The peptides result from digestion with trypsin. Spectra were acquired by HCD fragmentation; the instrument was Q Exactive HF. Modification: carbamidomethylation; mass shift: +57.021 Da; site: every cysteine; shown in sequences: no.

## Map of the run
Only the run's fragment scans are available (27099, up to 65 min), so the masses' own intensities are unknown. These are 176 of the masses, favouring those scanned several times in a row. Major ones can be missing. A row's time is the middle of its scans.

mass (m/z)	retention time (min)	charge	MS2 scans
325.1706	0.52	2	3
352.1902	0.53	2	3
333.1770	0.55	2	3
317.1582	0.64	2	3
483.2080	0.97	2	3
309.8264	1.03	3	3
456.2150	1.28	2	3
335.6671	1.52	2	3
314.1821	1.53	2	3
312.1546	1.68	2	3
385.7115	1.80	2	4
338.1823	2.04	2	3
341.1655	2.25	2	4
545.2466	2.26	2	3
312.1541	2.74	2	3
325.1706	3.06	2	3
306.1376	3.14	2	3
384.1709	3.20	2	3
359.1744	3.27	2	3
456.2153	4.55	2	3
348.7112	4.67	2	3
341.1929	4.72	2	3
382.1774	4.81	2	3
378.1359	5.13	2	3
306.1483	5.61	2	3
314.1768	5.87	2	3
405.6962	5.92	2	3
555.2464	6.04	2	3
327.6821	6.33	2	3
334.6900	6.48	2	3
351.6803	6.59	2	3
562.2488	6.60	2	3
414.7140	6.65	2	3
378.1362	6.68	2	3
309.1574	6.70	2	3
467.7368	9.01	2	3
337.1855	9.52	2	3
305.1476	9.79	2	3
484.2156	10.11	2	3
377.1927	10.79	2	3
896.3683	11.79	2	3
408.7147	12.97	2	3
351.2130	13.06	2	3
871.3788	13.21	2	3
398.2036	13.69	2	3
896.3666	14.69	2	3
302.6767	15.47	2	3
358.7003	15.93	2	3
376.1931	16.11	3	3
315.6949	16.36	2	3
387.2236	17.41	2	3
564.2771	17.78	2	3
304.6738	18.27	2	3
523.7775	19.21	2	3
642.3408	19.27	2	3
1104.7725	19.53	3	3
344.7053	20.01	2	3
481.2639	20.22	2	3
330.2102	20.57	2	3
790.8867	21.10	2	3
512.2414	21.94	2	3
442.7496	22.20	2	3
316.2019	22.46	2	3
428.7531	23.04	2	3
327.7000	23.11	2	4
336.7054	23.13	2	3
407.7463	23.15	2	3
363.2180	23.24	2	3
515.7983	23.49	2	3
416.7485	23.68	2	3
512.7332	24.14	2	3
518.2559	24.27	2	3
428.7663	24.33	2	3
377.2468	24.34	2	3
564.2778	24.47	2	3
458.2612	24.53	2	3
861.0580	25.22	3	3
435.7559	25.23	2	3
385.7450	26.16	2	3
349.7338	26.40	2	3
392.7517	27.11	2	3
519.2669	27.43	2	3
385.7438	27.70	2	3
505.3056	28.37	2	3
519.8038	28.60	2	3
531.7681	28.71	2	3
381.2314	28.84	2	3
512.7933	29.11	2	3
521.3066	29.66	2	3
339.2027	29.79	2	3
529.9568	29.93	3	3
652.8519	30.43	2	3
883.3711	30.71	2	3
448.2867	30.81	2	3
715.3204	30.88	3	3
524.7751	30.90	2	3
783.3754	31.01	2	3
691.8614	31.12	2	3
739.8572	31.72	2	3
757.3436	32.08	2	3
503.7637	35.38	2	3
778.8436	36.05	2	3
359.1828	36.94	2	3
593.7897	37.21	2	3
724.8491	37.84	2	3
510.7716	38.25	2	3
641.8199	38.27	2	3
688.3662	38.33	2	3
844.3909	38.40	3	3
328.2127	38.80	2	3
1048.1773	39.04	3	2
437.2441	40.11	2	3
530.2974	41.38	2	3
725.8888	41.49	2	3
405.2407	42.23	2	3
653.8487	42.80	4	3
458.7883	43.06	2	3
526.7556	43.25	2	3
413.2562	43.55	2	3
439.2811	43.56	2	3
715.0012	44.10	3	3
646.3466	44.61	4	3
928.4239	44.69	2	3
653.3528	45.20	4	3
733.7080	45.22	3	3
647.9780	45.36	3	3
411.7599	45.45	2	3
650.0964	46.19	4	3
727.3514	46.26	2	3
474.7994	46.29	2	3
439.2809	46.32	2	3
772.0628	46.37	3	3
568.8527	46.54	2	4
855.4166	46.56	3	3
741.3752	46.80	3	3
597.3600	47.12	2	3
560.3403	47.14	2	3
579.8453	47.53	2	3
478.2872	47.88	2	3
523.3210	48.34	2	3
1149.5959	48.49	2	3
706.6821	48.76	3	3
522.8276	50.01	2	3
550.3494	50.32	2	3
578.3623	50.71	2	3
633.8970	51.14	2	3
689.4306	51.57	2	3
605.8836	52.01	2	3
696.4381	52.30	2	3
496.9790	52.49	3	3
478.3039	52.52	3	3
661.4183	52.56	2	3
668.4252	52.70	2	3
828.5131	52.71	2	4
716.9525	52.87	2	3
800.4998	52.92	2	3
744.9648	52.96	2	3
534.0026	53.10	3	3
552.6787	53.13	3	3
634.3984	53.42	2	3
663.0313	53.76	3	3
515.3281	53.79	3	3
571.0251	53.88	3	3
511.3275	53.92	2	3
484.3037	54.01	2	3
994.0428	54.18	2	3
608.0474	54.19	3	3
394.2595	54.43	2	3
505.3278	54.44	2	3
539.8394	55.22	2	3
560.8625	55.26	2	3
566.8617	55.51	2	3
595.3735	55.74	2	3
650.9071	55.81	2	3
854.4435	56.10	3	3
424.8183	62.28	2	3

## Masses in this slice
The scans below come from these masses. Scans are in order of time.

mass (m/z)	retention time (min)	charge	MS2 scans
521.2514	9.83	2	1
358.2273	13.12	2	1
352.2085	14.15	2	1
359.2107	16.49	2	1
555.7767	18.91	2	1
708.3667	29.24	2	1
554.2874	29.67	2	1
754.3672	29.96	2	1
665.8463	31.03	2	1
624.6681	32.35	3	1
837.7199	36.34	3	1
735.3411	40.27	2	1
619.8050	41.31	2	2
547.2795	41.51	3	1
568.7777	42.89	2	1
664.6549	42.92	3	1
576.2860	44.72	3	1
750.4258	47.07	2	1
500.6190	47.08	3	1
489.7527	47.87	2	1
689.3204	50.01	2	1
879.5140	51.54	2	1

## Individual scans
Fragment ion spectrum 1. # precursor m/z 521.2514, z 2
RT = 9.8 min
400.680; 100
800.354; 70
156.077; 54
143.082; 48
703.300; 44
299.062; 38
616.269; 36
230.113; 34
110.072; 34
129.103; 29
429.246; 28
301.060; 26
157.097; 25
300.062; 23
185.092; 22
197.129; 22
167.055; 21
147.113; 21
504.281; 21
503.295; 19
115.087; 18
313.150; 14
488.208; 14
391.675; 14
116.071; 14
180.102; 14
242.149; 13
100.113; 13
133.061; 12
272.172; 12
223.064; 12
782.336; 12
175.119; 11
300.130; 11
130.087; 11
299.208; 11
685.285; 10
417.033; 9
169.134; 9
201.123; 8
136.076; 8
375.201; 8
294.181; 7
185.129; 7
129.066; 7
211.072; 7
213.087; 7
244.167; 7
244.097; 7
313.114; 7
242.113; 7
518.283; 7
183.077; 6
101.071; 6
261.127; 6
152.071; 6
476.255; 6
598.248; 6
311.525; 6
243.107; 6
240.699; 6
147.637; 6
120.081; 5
Best hit: AAVPSGASTGSH
Estimated confidence: 99%
Alternatives: none in contention
What each peak is: internal-GA-CO = 101.071 | immonium H = 110.072 | a2 = 115.087 | internal-GA = 129.066 | b2 = 143.082 | y1 = 156.077 | internal-PS-CO = 157.097 | internal-VP-CO = 169.134 | internal-PS = 185.092 | internal-VP = 197.129 | internal-PSG = 242.113 | b3 = 242.149 | y2 = 243.107 | y3 = 300.130 | internal-PSGA = 313.150 | y9-H2O++ = 391.675 | y9++ = 400.680 | y5 = 488.208 | y7 = 616.269 | y8-H2O = 685.285 | y8 = 703.300 | y9-H2O = 782.336 | y9 = 800.354

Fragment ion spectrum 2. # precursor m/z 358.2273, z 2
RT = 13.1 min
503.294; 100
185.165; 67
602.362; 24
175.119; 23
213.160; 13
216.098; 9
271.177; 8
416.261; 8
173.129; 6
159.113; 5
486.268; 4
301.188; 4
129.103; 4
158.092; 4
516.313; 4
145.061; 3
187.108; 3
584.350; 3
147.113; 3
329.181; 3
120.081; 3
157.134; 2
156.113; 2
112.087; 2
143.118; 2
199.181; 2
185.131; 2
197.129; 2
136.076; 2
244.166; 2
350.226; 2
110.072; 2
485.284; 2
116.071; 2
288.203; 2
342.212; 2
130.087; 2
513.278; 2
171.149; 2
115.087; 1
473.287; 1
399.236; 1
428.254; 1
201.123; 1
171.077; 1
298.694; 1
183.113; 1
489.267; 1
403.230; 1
Best hit: IVSGAIR
Estimated confidence: 98%
Alternatives: none in contention
What each peak is: immonium R-NH3 = 112.087 | internal-SG = 145.061 | y1-NH3 = 158.092 | internal-VS-CO = 159.113 | y1 = 175.119 | a2 = 185.165 | internal-VS = 187.108 | b2 = 213.160 | internal-SGA = 216.098 | y2-NH3 = 271.177 | y2 = 288.203 | internal-SGAI = 329.181 | y3-NH3 = 342.212 | y4-NH3 = 399.236 | y4 = 416.261 | b5 = 428.254 | y5-H2O = 485.284 | y5-NH3 = 486.268 | y5 = 503.294 | y6-H2O = 584.350 | y6 = 602.362

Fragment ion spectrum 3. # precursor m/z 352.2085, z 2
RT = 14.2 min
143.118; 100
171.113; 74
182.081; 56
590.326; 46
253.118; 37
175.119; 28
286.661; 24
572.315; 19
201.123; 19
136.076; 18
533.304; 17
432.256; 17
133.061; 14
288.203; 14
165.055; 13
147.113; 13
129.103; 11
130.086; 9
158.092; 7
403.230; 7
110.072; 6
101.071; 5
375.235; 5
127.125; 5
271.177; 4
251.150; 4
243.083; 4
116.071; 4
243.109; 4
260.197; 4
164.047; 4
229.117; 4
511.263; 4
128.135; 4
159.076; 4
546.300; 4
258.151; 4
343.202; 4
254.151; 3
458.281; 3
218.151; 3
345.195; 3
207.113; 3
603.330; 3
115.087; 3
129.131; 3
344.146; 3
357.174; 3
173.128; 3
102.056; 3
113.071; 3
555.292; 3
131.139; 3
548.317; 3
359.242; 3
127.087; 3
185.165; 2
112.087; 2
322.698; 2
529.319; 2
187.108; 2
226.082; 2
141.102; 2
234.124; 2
Best hit: LGTGSLR
Estimated confidence: 99%
Alternatives: none in contention
What each peak is: immonium R-NH3 = 112.087 | a2 = 143.118 | y1-NH3 = 158.092 | internal-GT = 159.076 | b2 = 171.113 | internal-SL-CO = 173.128 | y1 = 175.119 | internal-SL = 201.123 | b3-H2O = 254.151 | y5-H2O++ = 258.151 | y2-NH3 = 271.177 | y6-H2O++ = 286.661 | y2 = 288.203 | precursor-H2O++ = 343.202 | y3 = 375.235 | y4 = 432.256 | y5 = 533.304 | y6-H2O = 572.315 | y6 = 590.326

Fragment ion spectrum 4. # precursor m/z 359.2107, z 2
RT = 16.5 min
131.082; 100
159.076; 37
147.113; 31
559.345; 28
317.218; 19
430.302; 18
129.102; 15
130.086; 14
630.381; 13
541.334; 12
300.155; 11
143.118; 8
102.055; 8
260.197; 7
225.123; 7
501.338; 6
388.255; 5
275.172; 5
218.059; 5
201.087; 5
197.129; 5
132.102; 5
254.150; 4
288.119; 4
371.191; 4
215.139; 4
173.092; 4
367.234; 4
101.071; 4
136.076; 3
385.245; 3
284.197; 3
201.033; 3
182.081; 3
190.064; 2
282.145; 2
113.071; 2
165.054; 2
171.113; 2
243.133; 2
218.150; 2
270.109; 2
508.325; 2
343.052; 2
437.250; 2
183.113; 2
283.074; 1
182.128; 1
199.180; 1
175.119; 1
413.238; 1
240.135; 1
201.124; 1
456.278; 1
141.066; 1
Best hit: SAELGIK
Estimated confidence: 99%
Alternatives: none in contention
What each peak is: immonium E = 102.055 | y1-H2O = 129.102 | y1-NH3 = 130.086 | a2 = 131.082 | b2-H2O = 141.066 | internal-LG-CO = 143.118 | y1 = 147.113 | b2 = 159.076 | internal-LG = 171.113 | internal-AE-CO = 173.092 | internal-AE = 201.087 | internal-EL-CO = 215.139 | internal-EL-H2O = 225.123 | internal-EL = 243.133 | y2 = 260.197 | b3-H2O = 270.109 | internal-ELG-H2O = 282.145 | internal-LGI = 284.197 | b3 = 288.119 | internal-ELG = 300.155 | y3 = 317.218 | internal-AELG = 371.191 | internal-ELGI = 413.238 | y4 = 430.302 | y5-H2O = 541.334 | y5 = 559.345 | y6 = 630.381

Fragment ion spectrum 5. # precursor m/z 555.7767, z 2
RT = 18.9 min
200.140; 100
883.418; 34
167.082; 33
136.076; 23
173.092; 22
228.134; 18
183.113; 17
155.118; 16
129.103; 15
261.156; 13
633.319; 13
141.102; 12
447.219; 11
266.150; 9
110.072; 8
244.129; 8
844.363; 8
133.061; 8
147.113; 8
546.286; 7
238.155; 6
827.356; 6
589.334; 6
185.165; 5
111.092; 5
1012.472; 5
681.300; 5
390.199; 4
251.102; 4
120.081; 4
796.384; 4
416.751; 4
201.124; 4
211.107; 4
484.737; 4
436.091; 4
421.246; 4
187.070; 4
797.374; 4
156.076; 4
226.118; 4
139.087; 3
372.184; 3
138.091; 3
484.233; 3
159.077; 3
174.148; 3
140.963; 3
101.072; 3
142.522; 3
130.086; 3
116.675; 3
Best hit: NISYSVGENK
Estimated confidence: 99%
Alternatives: none in contention
What each peak is: y1-H2O = 129.103 | y1-NH3 = 130.086 | immonium Y = 136.076 | y1 = 147.113 | internal-GE-CO = 159.077 | internal-IS-H2O = 183.113 | internal-GE = 187.070 | a2 = 200.140 | internal-IS = 201.124 | b2-NH3 = 211.107 | b2 = 228.134 | y2-NH3 = 244.129 | internal-SY = 251.102 | y2 = 261.156 | y3-H2O = 372.184 | y3 = 390.199 | y4 = 447.219 | y5 = 546.286 | y6 = 633.319 | y7 = 796.384 | y8 = 883.418

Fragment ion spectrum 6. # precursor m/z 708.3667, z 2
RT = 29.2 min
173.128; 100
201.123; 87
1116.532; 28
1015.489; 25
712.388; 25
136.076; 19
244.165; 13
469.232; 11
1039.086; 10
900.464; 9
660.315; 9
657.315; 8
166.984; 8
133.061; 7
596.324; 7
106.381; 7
Best hit: SIVTDSTPLEEPK
Estimated confidence: 99%
Alternatives: none in contention
What each peak is: a2 = 173.128 | b2 = 201.123 | y2 = 244.165 | y6 = 712.388 | y8 = 900.464 | y9 = 1015.489 | y10 = 1116.532

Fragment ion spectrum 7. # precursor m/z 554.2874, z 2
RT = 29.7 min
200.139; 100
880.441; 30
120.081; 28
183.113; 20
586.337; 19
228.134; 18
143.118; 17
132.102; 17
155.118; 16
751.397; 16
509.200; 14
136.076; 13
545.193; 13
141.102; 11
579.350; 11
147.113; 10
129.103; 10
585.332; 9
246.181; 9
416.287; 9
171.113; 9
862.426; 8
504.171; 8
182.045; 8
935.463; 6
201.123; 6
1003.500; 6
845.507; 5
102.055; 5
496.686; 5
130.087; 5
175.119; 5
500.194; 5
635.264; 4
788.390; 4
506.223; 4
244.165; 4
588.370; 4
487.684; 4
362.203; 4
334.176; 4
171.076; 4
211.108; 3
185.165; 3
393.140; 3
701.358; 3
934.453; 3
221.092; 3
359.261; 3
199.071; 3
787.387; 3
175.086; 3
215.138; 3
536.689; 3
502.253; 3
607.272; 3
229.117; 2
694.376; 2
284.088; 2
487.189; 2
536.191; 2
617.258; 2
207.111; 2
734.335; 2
Best hit: NIEGDYGLVK
Estimated confidence: 99%
Alternatives: none in contention
What each peak is: immonium E = 102.055 | y1-H2O = 129.103 | y1-NH3 = 130.087 | immonium Y = 136.076 | internal-GL-CO = 143.118 | y1 = 147.113 | internal-GL = 171.113 | a2 = 200.139 | b2-NH3 = 211.108 | internal-YG = 221.092 | b2 = 228.134 | y2 = 246.181 | internal-YGL = 334.176 | y3 = 359.261 | internal-GDYG = 393.140 | y4 = 416.287 | y5 = 579.350 | y6 = 694.376 | y7 = 751.397 | y8-H2O = 862.426 | y8 = 880.441

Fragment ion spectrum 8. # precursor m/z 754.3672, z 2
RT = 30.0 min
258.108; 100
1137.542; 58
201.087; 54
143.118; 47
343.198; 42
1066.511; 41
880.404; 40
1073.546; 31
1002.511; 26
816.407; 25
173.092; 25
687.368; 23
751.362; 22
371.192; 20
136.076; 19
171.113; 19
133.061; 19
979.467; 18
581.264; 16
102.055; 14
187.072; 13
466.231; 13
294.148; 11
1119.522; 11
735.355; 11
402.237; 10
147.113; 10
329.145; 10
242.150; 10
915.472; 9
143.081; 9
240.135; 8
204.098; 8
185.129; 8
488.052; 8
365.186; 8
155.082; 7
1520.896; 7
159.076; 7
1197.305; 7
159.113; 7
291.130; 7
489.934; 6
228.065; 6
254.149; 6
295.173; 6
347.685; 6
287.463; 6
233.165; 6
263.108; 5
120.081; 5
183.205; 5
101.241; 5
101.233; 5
Best hit: AEGIASVEGIDTAM[+15.9949]K
Estimated confidence: 99%
Alternatives: none in contention
What each peak is: immonium E = 102.055 | internal-GI-CO = 143.118 | y1 = 147.113 | internal-AS = 159.076 | internal-GI = 171.113 | a2 = 173.092 | internal-IA = 185.129 | internal-EG = 187.072 | b2 = 201.087 | internal-GIA = 242.150 | b3 = 258.108 | y2 = 294.148 | a4 = 343.198 | y3 = 365.186 | b4 = 371.192 | y4-CH4SO = 402.237 | y4 = 466.231 | y5 = 581.264 | y7-CH4SO = 687.368 | y7 = 751.362 | y8-CH4SO = 816.407 | y8 = 880.404 | y9-CH4SO = 915.472 | y9 = 979.467 | y10-CH4SO = 1002.511 | y10 = 1066.511 | y11-CH4SO = 1073.546 | y11-H2O = 1119.522 | y11 = 1137.542

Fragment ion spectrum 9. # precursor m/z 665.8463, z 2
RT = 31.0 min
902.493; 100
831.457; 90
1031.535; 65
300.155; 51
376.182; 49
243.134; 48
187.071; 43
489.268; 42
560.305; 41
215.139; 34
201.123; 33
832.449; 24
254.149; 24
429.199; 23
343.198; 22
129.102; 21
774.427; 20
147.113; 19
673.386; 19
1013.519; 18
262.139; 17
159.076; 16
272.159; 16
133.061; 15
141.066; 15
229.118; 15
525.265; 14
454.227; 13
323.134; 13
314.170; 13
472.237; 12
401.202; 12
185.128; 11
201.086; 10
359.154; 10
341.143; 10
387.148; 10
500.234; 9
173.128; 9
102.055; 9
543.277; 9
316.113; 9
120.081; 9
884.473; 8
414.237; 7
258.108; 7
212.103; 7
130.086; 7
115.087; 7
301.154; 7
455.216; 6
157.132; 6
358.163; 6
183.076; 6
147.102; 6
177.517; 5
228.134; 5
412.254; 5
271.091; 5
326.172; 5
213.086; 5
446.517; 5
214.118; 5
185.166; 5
Best hit: ADIEAGTLALNDK
Estimated confidence: 99%
Alternatives: none in contention
What each peak is: immonium E = 102.055 | y1-H2O = 129.102 | y1-NH3 = 130.086 | y1 = 147.113 | internal-LA-CO = 157.132 | a2 = 159.076 | internal-EA-H2O = 183.076 | internal-LA = 185.128 | b2 = 187.071 | internal-EA = 201.086 | internal-DI-CO = 201.123 | internal-TL = 215.139 | internal-LN = 228.134 | internal-DI = 229.118 | internal-IE = 243.134 | internal-EAG = 258.108 | y2 = 262.139 | a3 = 272.159 | b3 = 300.155 | internal-IEA = 314.170 | internal-AGTL = 343.198 | internal-DIE = 358.163 | y3-NH3 = 359.154 | y3 = 376.182 | a4 = 401.202 | internal-LALN = 412.254 | b4 = 429.199 | y4-NH3 = 472.237 | y4 = 489.268 | b5 = 500.234 | y5-NH3 = 543.277 | y5 = 560.305 | y6 = 673.386 | y7 = 774.427 | y8 = 831.457 | y9-H2O = 884.473 | y9 = 902.493 | y10-H2O = 1013.519 | y10 = 1031.535

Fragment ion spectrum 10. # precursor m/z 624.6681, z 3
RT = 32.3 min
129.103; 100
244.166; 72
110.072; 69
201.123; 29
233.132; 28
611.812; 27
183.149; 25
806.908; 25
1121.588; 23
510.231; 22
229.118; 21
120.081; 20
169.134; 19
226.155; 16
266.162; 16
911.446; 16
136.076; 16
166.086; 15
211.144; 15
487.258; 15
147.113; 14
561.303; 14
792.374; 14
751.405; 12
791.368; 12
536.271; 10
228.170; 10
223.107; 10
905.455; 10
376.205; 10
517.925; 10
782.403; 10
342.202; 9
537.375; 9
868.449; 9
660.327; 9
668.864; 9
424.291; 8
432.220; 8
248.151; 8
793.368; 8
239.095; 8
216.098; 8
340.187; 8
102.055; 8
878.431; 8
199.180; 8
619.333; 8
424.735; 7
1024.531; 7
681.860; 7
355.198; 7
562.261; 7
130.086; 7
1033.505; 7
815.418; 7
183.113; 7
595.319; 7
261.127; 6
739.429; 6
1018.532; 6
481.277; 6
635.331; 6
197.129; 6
Best hit: HKEDIKPLEFVYEPK
Estimated confidence: 99%
Alternatives: none in contention
What each peak is: immonium E = 102.055 | immonium H = 110.072 | immonium F = 120.081 | y1-H2O = 129.103 | y1-NH3 = 130.086 | immonium Y = 136.076 | y1 = 147.113 | internal-PL-CO = 183.149 | internal-DI-CO = 201.123 | internal-PL = 211.144 | y2-H2O = 226.155 | internal-DI = 229.118 | y2 = 244.166 | b2-H2O = 248.151 | b2 = 266.162 | internal-PLE = 340.187 | y3-H2O = 355.198 | b6++ = 376.205 | b7++ = 424.735 | b8++ = 481.277 | internal-PLEF = 487.258 | b4 = 510.231 | y4 = 536.271 | y9++ = 561.303 | b10++ = 619.333 | y5 = 635.331 | b11++ = 668.864 | b6 = 751.405 | y6 = 782.403 | y7 = 911.446 | y8 = 1024.531 | y9 = 1121.588

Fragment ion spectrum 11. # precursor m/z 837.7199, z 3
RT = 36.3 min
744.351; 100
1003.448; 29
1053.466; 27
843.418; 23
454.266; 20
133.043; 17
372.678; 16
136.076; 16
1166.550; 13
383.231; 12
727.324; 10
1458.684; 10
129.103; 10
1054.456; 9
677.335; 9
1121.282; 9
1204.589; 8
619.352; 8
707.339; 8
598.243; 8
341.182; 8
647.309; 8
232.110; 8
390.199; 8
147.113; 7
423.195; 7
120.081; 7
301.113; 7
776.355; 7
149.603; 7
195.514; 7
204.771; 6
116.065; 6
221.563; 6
Best hit: KQEASYCSVLGDGLCVPEQNEK
Estimated confidence: 90%
Alternatives: none in contention
What each peak is: y1-H2O = 129.103 | immonium C(cam) = 133.043 | immonium Y = 136.076 | y1 = 147.113 | y6++ = 372.678 | y3 = 390.199 | internal-PEQNE = 598.243 | b6 = 707.339 | y6-NH3 = 727.324 | y6 = 744.351 | y7 = 843.418 | y8 = 1003.448 | b9 = 1053.466 | b10 = 1166.550 | y13 = 1458.684

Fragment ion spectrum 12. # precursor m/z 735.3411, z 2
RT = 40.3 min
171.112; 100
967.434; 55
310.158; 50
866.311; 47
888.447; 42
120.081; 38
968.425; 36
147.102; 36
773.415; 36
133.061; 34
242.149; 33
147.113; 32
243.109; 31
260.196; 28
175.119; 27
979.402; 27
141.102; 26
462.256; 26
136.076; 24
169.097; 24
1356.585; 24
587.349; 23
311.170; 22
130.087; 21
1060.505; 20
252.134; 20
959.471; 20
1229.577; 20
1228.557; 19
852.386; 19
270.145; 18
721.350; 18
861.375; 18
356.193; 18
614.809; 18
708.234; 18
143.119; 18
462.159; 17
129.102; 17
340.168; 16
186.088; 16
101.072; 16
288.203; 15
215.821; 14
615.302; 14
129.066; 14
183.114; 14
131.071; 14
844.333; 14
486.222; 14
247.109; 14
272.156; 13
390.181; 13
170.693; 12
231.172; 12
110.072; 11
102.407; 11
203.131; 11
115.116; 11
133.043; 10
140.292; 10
Best hit: IGANFDMCVSDIK
Estimated confidence: 99%
Alternatives: none in contention
What each peak is: immonium F = 120.081 | y1-H2O = 129.102 | y1-NH3 = 130.087 | immonium C(cam) = 133.043 | a2 = 143.119 | y1 = 147.113 | b2 = 171.112 | b3 = 242.149 | internal-GAN = 243.109 | y2 = 260.196 | b4 = 356.193 | y4 = 462.256 | y6 = 721.350 | y7 = 852.386 | y8 = 967.434 | y10 = 1228.557 | y12 = 1356.585

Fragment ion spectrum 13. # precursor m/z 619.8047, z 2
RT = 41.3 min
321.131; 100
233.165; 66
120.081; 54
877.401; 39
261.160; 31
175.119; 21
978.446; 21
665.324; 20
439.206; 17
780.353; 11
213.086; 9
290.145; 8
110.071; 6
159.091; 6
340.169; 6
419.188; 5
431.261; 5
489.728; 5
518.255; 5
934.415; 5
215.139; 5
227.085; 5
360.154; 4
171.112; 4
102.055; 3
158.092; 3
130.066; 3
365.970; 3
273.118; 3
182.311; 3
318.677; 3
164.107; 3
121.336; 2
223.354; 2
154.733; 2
Best hit: FITPDFVEDR
Estimated confidence: 99%
Alternatives: none in contention
What each peak is: immonium E = 102.055 | immonium F = 120.081 | y1-NH3 = 158.092 | y1 = 175.119 | internal-PD = 213.086 | internal-IT = 215.139 | a2 = 233.165 | b2 = 261.160 | y2-NH3 = 273.118 | y2 = 290.145 | internal-PDF = 360.154 | y3 = 419.188 | y7++ = 439.206 | y8++ = 489.728 | y4 = 518.255 | y5 = 665.324 | y6 = 780.353 | y7 = 877.401 | y8 = 978.446

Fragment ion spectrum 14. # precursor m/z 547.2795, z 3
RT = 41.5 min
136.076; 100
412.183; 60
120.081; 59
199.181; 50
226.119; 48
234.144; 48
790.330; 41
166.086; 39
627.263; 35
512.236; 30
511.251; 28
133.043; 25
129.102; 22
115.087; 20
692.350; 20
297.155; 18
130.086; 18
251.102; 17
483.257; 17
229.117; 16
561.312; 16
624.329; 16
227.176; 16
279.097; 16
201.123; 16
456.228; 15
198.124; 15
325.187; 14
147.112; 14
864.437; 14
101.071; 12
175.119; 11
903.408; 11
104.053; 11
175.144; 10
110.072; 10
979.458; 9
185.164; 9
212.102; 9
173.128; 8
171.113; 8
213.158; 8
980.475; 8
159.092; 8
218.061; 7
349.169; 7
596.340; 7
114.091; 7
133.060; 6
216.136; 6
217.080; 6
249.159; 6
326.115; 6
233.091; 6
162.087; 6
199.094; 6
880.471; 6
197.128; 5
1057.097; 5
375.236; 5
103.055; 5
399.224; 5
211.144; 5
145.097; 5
Best hit: IIPQADVLYDYDSK
Estimated confidence: 99%
Alternatives: none in contention
What each peak is: immonium Q = 101.071 | y1-H2O = 129.102 | y1-NH3 = 130.086 | immonium Y = 136.076 | y1 = 147.112 | y3-H2O++ = 166.086 | a2 = 199.181 | y2-H2O = 216.136 | b2 = 227.176 | y2 = 234.144 | internal-PQA = 297.155 | y3 = 349.169 | internal-ADVL = 399.224 | internal-PQAD = 412.183 | internal-PQADV = 511.251 | y4 = 512.236 | y5 = 627.263 | y6 = 790.330 | y7 = 903.408
Likely co-fragmented peptide: LDTAMWLSR/2 at m/z 546.78, with y1 = 175.119 | b2 = 229.117 | y3 = 375.236 | y4 = 561.312 | y5 = 692.350 | y7 = 864.437

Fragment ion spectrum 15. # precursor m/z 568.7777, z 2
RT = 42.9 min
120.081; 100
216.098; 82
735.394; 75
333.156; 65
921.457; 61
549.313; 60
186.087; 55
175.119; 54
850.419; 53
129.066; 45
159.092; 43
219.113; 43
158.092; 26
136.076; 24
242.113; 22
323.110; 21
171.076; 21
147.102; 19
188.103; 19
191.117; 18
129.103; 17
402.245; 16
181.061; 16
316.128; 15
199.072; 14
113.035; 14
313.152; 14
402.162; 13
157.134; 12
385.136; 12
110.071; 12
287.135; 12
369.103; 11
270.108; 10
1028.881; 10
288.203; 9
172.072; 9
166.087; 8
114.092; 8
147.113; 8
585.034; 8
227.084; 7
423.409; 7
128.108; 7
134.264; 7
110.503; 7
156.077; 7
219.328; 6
Best hit: TNADWFNIR
Estimated confidence: 99%
Alternatives: none in contention
What each peak is: immonium F = 120.081 | y1-NH3 = 158.092 | immonium W = 159.092 | y1 = 175.119 | internal-NA = 186.087 | a2 = 188.103 | b2-NH3 = 199.072 | b2 = 216.098 | b3-NH3 = 270.108 | b3 = 287.135 | y2 = 288.203 | b4-NH3 = 385.136 | b4 = 402.162 | y3 = 402.245 | y4 = 549.313 | y5 = 735.394 | y6 = 850.419 | y7 = 921.457

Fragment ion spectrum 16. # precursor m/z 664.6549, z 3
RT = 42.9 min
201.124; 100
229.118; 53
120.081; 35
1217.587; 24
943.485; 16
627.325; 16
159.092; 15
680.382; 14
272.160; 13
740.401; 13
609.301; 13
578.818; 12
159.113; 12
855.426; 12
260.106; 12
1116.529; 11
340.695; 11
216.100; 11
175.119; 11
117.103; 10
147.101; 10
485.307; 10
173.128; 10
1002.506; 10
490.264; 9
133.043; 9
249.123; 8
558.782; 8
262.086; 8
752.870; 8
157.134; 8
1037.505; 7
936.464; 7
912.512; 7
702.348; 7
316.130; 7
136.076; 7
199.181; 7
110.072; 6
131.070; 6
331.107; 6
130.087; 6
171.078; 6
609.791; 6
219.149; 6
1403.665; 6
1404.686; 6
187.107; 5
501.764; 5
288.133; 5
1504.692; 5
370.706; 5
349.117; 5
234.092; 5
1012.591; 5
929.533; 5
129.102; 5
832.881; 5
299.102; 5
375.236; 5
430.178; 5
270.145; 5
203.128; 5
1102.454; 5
Best hit: DIVCTSVTNFDIHDISR
Estimated confidence: 99%
Alternatives: none in contention
What each peak is: immonium H = 110.072 | immonium F = 120.081 | immonium C(cam) = 133.043 | internal-SV-CO = 159.113 | y1 = 175.119 | internal-SV = 187.107 | a2 = 201.124 | b2 = 229.118 | internal-CT-CO = 234.092 | internal-VC = 260.106 | internal-CT = 262.086 | internal-CTS-H2O = 331.107 | internal-CTS = 349.117 | y6++ = 370.706 | y3 = 375.236 | y4 = 490.264 | y9++ = 558.782 | y10++ = 609.301 | y5 = 627.325 | y12++ = 702.348 | y6 = 740.401 | y13++ = 752.870 | y14++ = 832.881 | y7 = 855.426 | y8 = 1002.506 | y9 = 1116.529 | y10 = 1217.587 | y12 = 1403.665

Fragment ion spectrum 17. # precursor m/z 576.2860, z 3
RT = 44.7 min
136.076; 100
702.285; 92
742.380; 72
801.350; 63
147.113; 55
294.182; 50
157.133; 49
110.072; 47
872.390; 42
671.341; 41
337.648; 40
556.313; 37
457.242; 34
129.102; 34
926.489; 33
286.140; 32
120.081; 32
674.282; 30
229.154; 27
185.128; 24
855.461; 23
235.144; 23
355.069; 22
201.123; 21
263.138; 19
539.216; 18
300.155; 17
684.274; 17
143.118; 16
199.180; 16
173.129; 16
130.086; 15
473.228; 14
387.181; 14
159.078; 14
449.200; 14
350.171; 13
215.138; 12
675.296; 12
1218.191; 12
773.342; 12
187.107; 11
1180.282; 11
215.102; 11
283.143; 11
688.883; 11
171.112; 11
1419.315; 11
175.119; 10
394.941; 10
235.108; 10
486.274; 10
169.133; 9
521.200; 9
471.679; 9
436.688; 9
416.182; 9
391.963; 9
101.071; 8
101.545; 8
Best hit: TGAHDGYVALADVYFK
Estimated confidence: 99%
Alternatives: none in contention
What each peak is: immonium H = 110.072 | immonium F = 120.081 | y1-H2O = 129.102 | y1-NH3 = 130.086 | immonium Y = 136.076 | internal-VA-CO = 143.118 | y1 = 147.113 | internal-AL-CO = 157.133 | b2 = 159.078 | internal-VA = 171.112 | internal-AL = 185.128 | internal-DV-CO = 187.107 | internal-DV = 215.102 | internal-YV-CO = 235.144 | internal-YV = 263.138 | internal-ADV = 286.140 | y2 = 294.182 | internal-LAD = 300.155 | internal-ADVY = 449.200 | y3 = 457.242 | b6 = 539.216 | y4 = 556.313 | y5 = 671.341 | b7-H2O = 684.274 | b7 = 702.285 | y6 = 742.380 | b8 = 801.350 | y7 = 855.461 | b9 = 872.390 | y8 = 926.489

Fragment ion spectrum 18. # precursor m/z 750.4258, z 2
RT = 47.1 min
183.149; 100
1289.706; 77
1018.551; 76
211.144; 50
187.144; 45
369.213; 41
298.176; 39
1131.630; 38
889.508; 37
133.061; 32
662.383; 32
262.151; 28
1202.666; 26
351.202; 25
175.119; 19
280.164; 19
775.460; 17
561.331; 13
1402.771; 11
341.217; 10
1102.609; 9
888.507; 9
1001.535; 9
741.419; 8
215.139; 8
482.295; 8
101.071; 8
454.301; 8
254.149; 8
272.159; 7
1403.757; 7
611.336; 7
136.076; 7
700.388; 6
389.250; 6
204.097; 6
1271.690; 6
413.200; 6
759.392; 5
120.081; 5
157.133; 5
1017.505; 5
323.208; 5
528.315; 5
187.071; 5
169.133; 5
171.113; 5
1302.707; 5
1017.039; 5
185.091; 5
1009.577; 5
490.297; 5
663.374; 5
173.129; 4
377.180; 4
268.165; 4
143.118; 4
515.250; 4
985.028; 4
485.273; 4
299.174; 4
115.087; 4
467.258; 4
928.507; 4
Best hit: PLSAIENLTATTLR
Estimated confidence: 99%
Alternatives: none in contention
What each peak is: y1 = 175.119 | a2 = 183.149 | internal-LT-CO = 187.144 | b2 = 211.144 | internal-LT = 215.139 | internal-LSA-H2O = 254.149 | internal-LSA = 272.159 | b3-H2O = 280.164 | b3 = 298.176 | a4 = 341.217 | b4-H2O = 351.202 | b4 = 369.213 | y3 = 389.250 | a5 = 454.301 | b5 = 482.295 | y4 = 490.297 | y5 = 561.331 | b6 = 611.336 | y6 = 662.383 | precursor-H2O++ = 741.419 | y7 = 775.460 | y8 = 889.508 | y9-NH3 = 1001.535 | y9 = 1018.551 | y10 = 1131.630 | y11 = 1202.666 | y12-H2O = 1271.690 | y12 = 1289.706 | y13 = 1402.771

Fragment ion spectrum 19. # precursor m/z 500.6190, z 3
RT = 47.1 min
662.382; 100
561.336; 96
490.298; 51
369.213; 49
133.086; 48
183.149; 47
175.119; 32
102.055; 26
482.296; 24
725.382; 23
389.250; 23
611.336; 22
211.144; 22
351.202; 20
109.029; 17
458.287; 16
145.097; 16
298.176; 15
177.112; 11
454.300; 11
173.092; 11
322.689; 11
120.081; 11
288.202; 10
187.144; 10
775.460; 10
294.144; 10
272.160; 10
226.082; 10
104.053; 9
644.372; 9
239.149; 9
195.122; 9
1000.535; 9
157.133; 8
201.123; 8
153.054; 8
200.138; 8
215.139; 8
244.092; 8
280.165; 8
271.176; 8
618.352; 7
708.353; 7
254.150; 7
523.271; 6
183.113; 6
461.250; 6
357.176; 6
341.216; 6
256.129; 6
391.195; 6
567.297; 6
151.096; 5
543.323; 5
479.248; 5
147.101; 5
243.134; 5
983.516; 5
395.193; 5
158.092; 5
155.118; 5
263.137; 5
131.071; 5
The same neutral mass as scan 18, in a different charge state and at about the same time. The peaks in common include that scan's b5, b6, y1, y3, y4, y5, y6 and y7.
Best hit: PLSAIENLTATTLR
Estimated confidence: 99%
Alternatives: none in contention
What each peak is: immonium E = 102.055 | internal-TA-CO = 145.097 | y1-NH3 = 158.092 | internal-TA = 173.092 | y1 = 175.119 | internal-LS-H2O = 183.113 | a2 = 183.149 | internal-LT-CO = 187.144 | internal-LS = 201.123 | b2 = 211.144 | internal-LT = 215.139 | internal-EN-H2O = 226.082 | internal-IE = 243.134 | internal-EN = 244.092 | internal-LSA-H2O = 254.150 | y2-NH3 = 271.176 | internal-LSA = 272.160 | b3-H2O = 280.165 | y2 = 288.202 | b3 = 298.176 | y6-H2O++ = 322.689 | a4 = 341.216 | b4-H2O = 351.202 | internal-IEN = 357.176 | b4 = 369.213 | y3 = 389.250 | a5 = 454.300 | b5 = 482.296 | y4 = 490.298 | y5-H2O = 543.323 | y5 = 561.336 | b6 = 611.336 | y6-H2O = 644.372 | y6 = 662.382 | b7-NH3 = 708.353 | b7 = 725.382 | y7 = 775.460 | y9-H2O = 1000.535

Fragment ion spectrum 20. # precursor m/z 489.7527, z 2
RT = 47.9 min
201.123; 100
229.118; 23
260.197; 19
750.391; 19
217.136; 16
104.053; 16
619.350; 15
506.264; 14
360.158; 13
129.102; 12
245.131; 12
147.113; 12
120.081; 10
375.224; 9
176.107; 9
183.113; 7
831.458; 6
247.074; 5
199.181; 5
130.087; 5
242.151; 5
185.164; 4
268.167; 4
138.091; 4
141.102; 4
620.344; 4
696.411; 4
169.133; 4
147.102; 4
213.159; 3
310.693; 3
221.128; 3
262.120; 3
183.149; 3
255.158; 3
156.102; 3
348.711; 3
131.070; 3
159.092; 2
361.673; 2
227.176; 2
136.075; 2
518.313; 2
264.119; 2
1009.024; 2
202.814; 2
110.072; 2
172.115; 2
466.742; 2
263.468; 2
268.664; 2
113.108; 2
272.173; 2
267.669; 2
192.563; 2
Best hit: DLMIMDLK
Estimated confidence: 99%
Alternatives: none in contention
What each peak is: immonium M = 104.053 | y1-H2O = 129.102 | y1-NH3 = 130.087 | y1 = 147.113 | a2 = 201.123 | internal-LM-CO = 217.136 | b2 = 229.118 | internal-LM = 245.131 | internal-MD = 247.074 | y2 = 260.197 | b3 = 360.158 | y3 = 375.224 | y4 = 506.264 | y5 = 619.350 | y6 = 750.391

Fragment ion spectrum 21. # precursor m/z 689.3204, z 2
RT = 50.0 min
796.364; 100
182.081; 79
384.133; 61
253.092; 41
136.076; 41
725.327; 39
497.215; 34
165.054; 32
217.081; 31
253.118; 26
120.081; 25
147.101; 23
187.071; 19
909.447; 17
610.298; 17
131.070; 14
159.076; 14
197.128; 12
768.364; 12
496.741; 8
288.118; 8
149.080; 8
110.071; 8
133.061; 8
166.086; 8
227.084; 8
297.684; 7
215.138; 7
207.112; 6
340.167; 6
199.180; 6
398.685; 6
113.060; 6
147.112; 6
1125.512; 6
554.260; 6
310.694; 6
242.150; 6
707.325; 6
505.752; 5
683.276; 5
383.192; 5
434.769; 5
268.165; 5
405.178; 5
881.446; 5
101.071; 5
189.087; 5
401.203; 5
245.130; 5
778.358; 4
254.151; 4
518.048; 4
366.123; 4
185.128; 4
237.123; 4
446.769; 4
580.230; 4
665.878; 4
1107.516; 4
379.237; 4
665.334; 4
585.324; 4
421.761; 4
Best hit: DHMILDALTDAY
Estimated confidence: 99%
Alternatives: none in contention
What each peak is: immonium H = 110.071 | immonium Y = 136.076 | internal-DA-CO = 159.076 | y1 = 182.081 | internal-AL = 185.128 | internal-DA = 187.071 | internal-TD-CO = 189.087 | internal-LT-H2O = 197.128 | internal-LT = 215.138 | internal-TD = 217.081 | internal-MI = 245.130 | b2 = 253.092 | y2 = 253.118 | internal-TDA = 288.118 | b3-H2O = 366.123 | b3 = 384.133 | b7++ = 398.685 | internal-DALT = 401.203 | b9-H2O++ = 496.741 | b4 = 497.215 | b9++ = 505.752 | b10-H2O++ = 554.260 | b5 = 610.298 | b6 = 725.327 | a7 = 768.364 | b7-H2O = 778.358 | b7 = 796.364 | b8 = 909.447 | b10-H2O = 1107.516 | b10 = 1125.512

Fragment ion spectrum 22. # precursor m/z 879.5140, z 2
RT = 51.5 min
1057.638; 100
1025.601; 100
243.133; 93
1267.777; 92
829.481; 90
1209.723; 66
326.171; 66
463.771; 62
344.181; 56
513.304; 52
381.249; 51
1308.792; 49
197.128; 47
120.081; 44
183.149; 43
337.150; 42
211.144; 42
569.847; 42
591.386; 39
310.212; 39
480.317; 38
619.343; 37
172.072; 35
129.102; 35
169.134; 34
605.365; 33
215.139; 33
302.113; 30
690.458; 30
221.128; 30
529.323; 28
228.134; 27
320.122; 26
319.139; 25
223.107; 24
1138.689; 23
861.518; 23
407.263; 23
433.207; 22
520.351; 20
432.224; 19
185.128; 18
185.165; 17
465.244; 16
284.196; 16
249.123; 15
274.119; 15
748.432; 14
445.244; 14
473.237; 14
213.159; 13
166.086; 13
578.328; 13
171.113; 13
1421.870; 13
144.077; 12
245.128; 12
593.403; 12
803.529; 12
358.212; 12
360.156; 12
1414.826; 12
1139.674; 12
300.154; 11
Best hit: KIETFPLPVIAVINGF
Estimated confidence: 99%
Alternatives: none in contention
What each peak is: immonium F = 120.081 | y1 = 166.086 | y2 = 223.107 | internal-VIA = 284.196 | internal-LPV = 310.212 | y3-H2O = 319.139 | y3-NH3 = 320.122 | internal-IET-H2O = 326.171 | y3 = 337.150 | internal-IET = 344.181 | internal-FPL = 358.212 | internal-PVIA = 381.249 | internal-PLPV = 407.263 | y4-H2O = 432.224 | y4-NH3 = 433.207 | b8++ = 463.771 | internal-PVIAV = 480.317 | b9++ = 513.304 | internal-PLPVI = 520.351 | b10++ = 569.847 | internal-PLPVIA = 591.386 | internal-PVIAVI = 593.403 | b11++ = 605.365 | b5 = 619.343 | b7 = 829.481 | b9 = 1025.601 | b10 = 1138.689 | y11 = 1139.674 | b11 = 1209.723 | b12 = 1308.792 | b13 = 1421.870

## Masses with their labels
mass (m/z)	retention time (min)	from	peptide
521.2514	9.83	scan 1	AAVPSGASTGSH
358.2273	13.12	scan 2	IVSGAIR
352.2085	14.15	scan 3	LGTGSLR
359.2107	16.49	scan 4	SAELGIK
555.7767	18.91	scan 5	NISYSVGENK
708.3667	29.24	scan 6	SIVTDSTPLEEPK
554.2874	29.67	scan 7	NIEGDYGLVK
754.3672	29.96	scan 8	AEGIASVEGIDTAM[+15.9949]K
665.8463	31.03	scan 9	ADIEAGTLALNDK
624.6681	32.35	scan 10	HKEDIKPLEFVYEPK
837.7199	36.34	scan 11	KQEASYCSVLGDGLCVPEQNEK
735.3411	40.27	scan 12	IGANFDMCVSDIK
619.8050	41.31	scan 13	FITPDFVEDR
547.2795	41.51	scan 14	IIPQADVLYDYDSK
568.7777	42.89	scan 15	TNADWFNIR
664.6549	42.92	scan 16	DIVCTSVTNFDIHDISR
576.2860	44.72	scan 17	TGAHDGYVALADVYFK
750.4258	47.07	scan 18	PLSAIENLTATTLR
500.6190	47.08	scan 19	PLSAIENLTATTLR
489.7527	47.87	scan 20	DLMIMDLK
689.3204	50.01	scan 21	DHMILDALTDAY
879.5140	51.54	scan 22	KIETFPLPVIAVINGF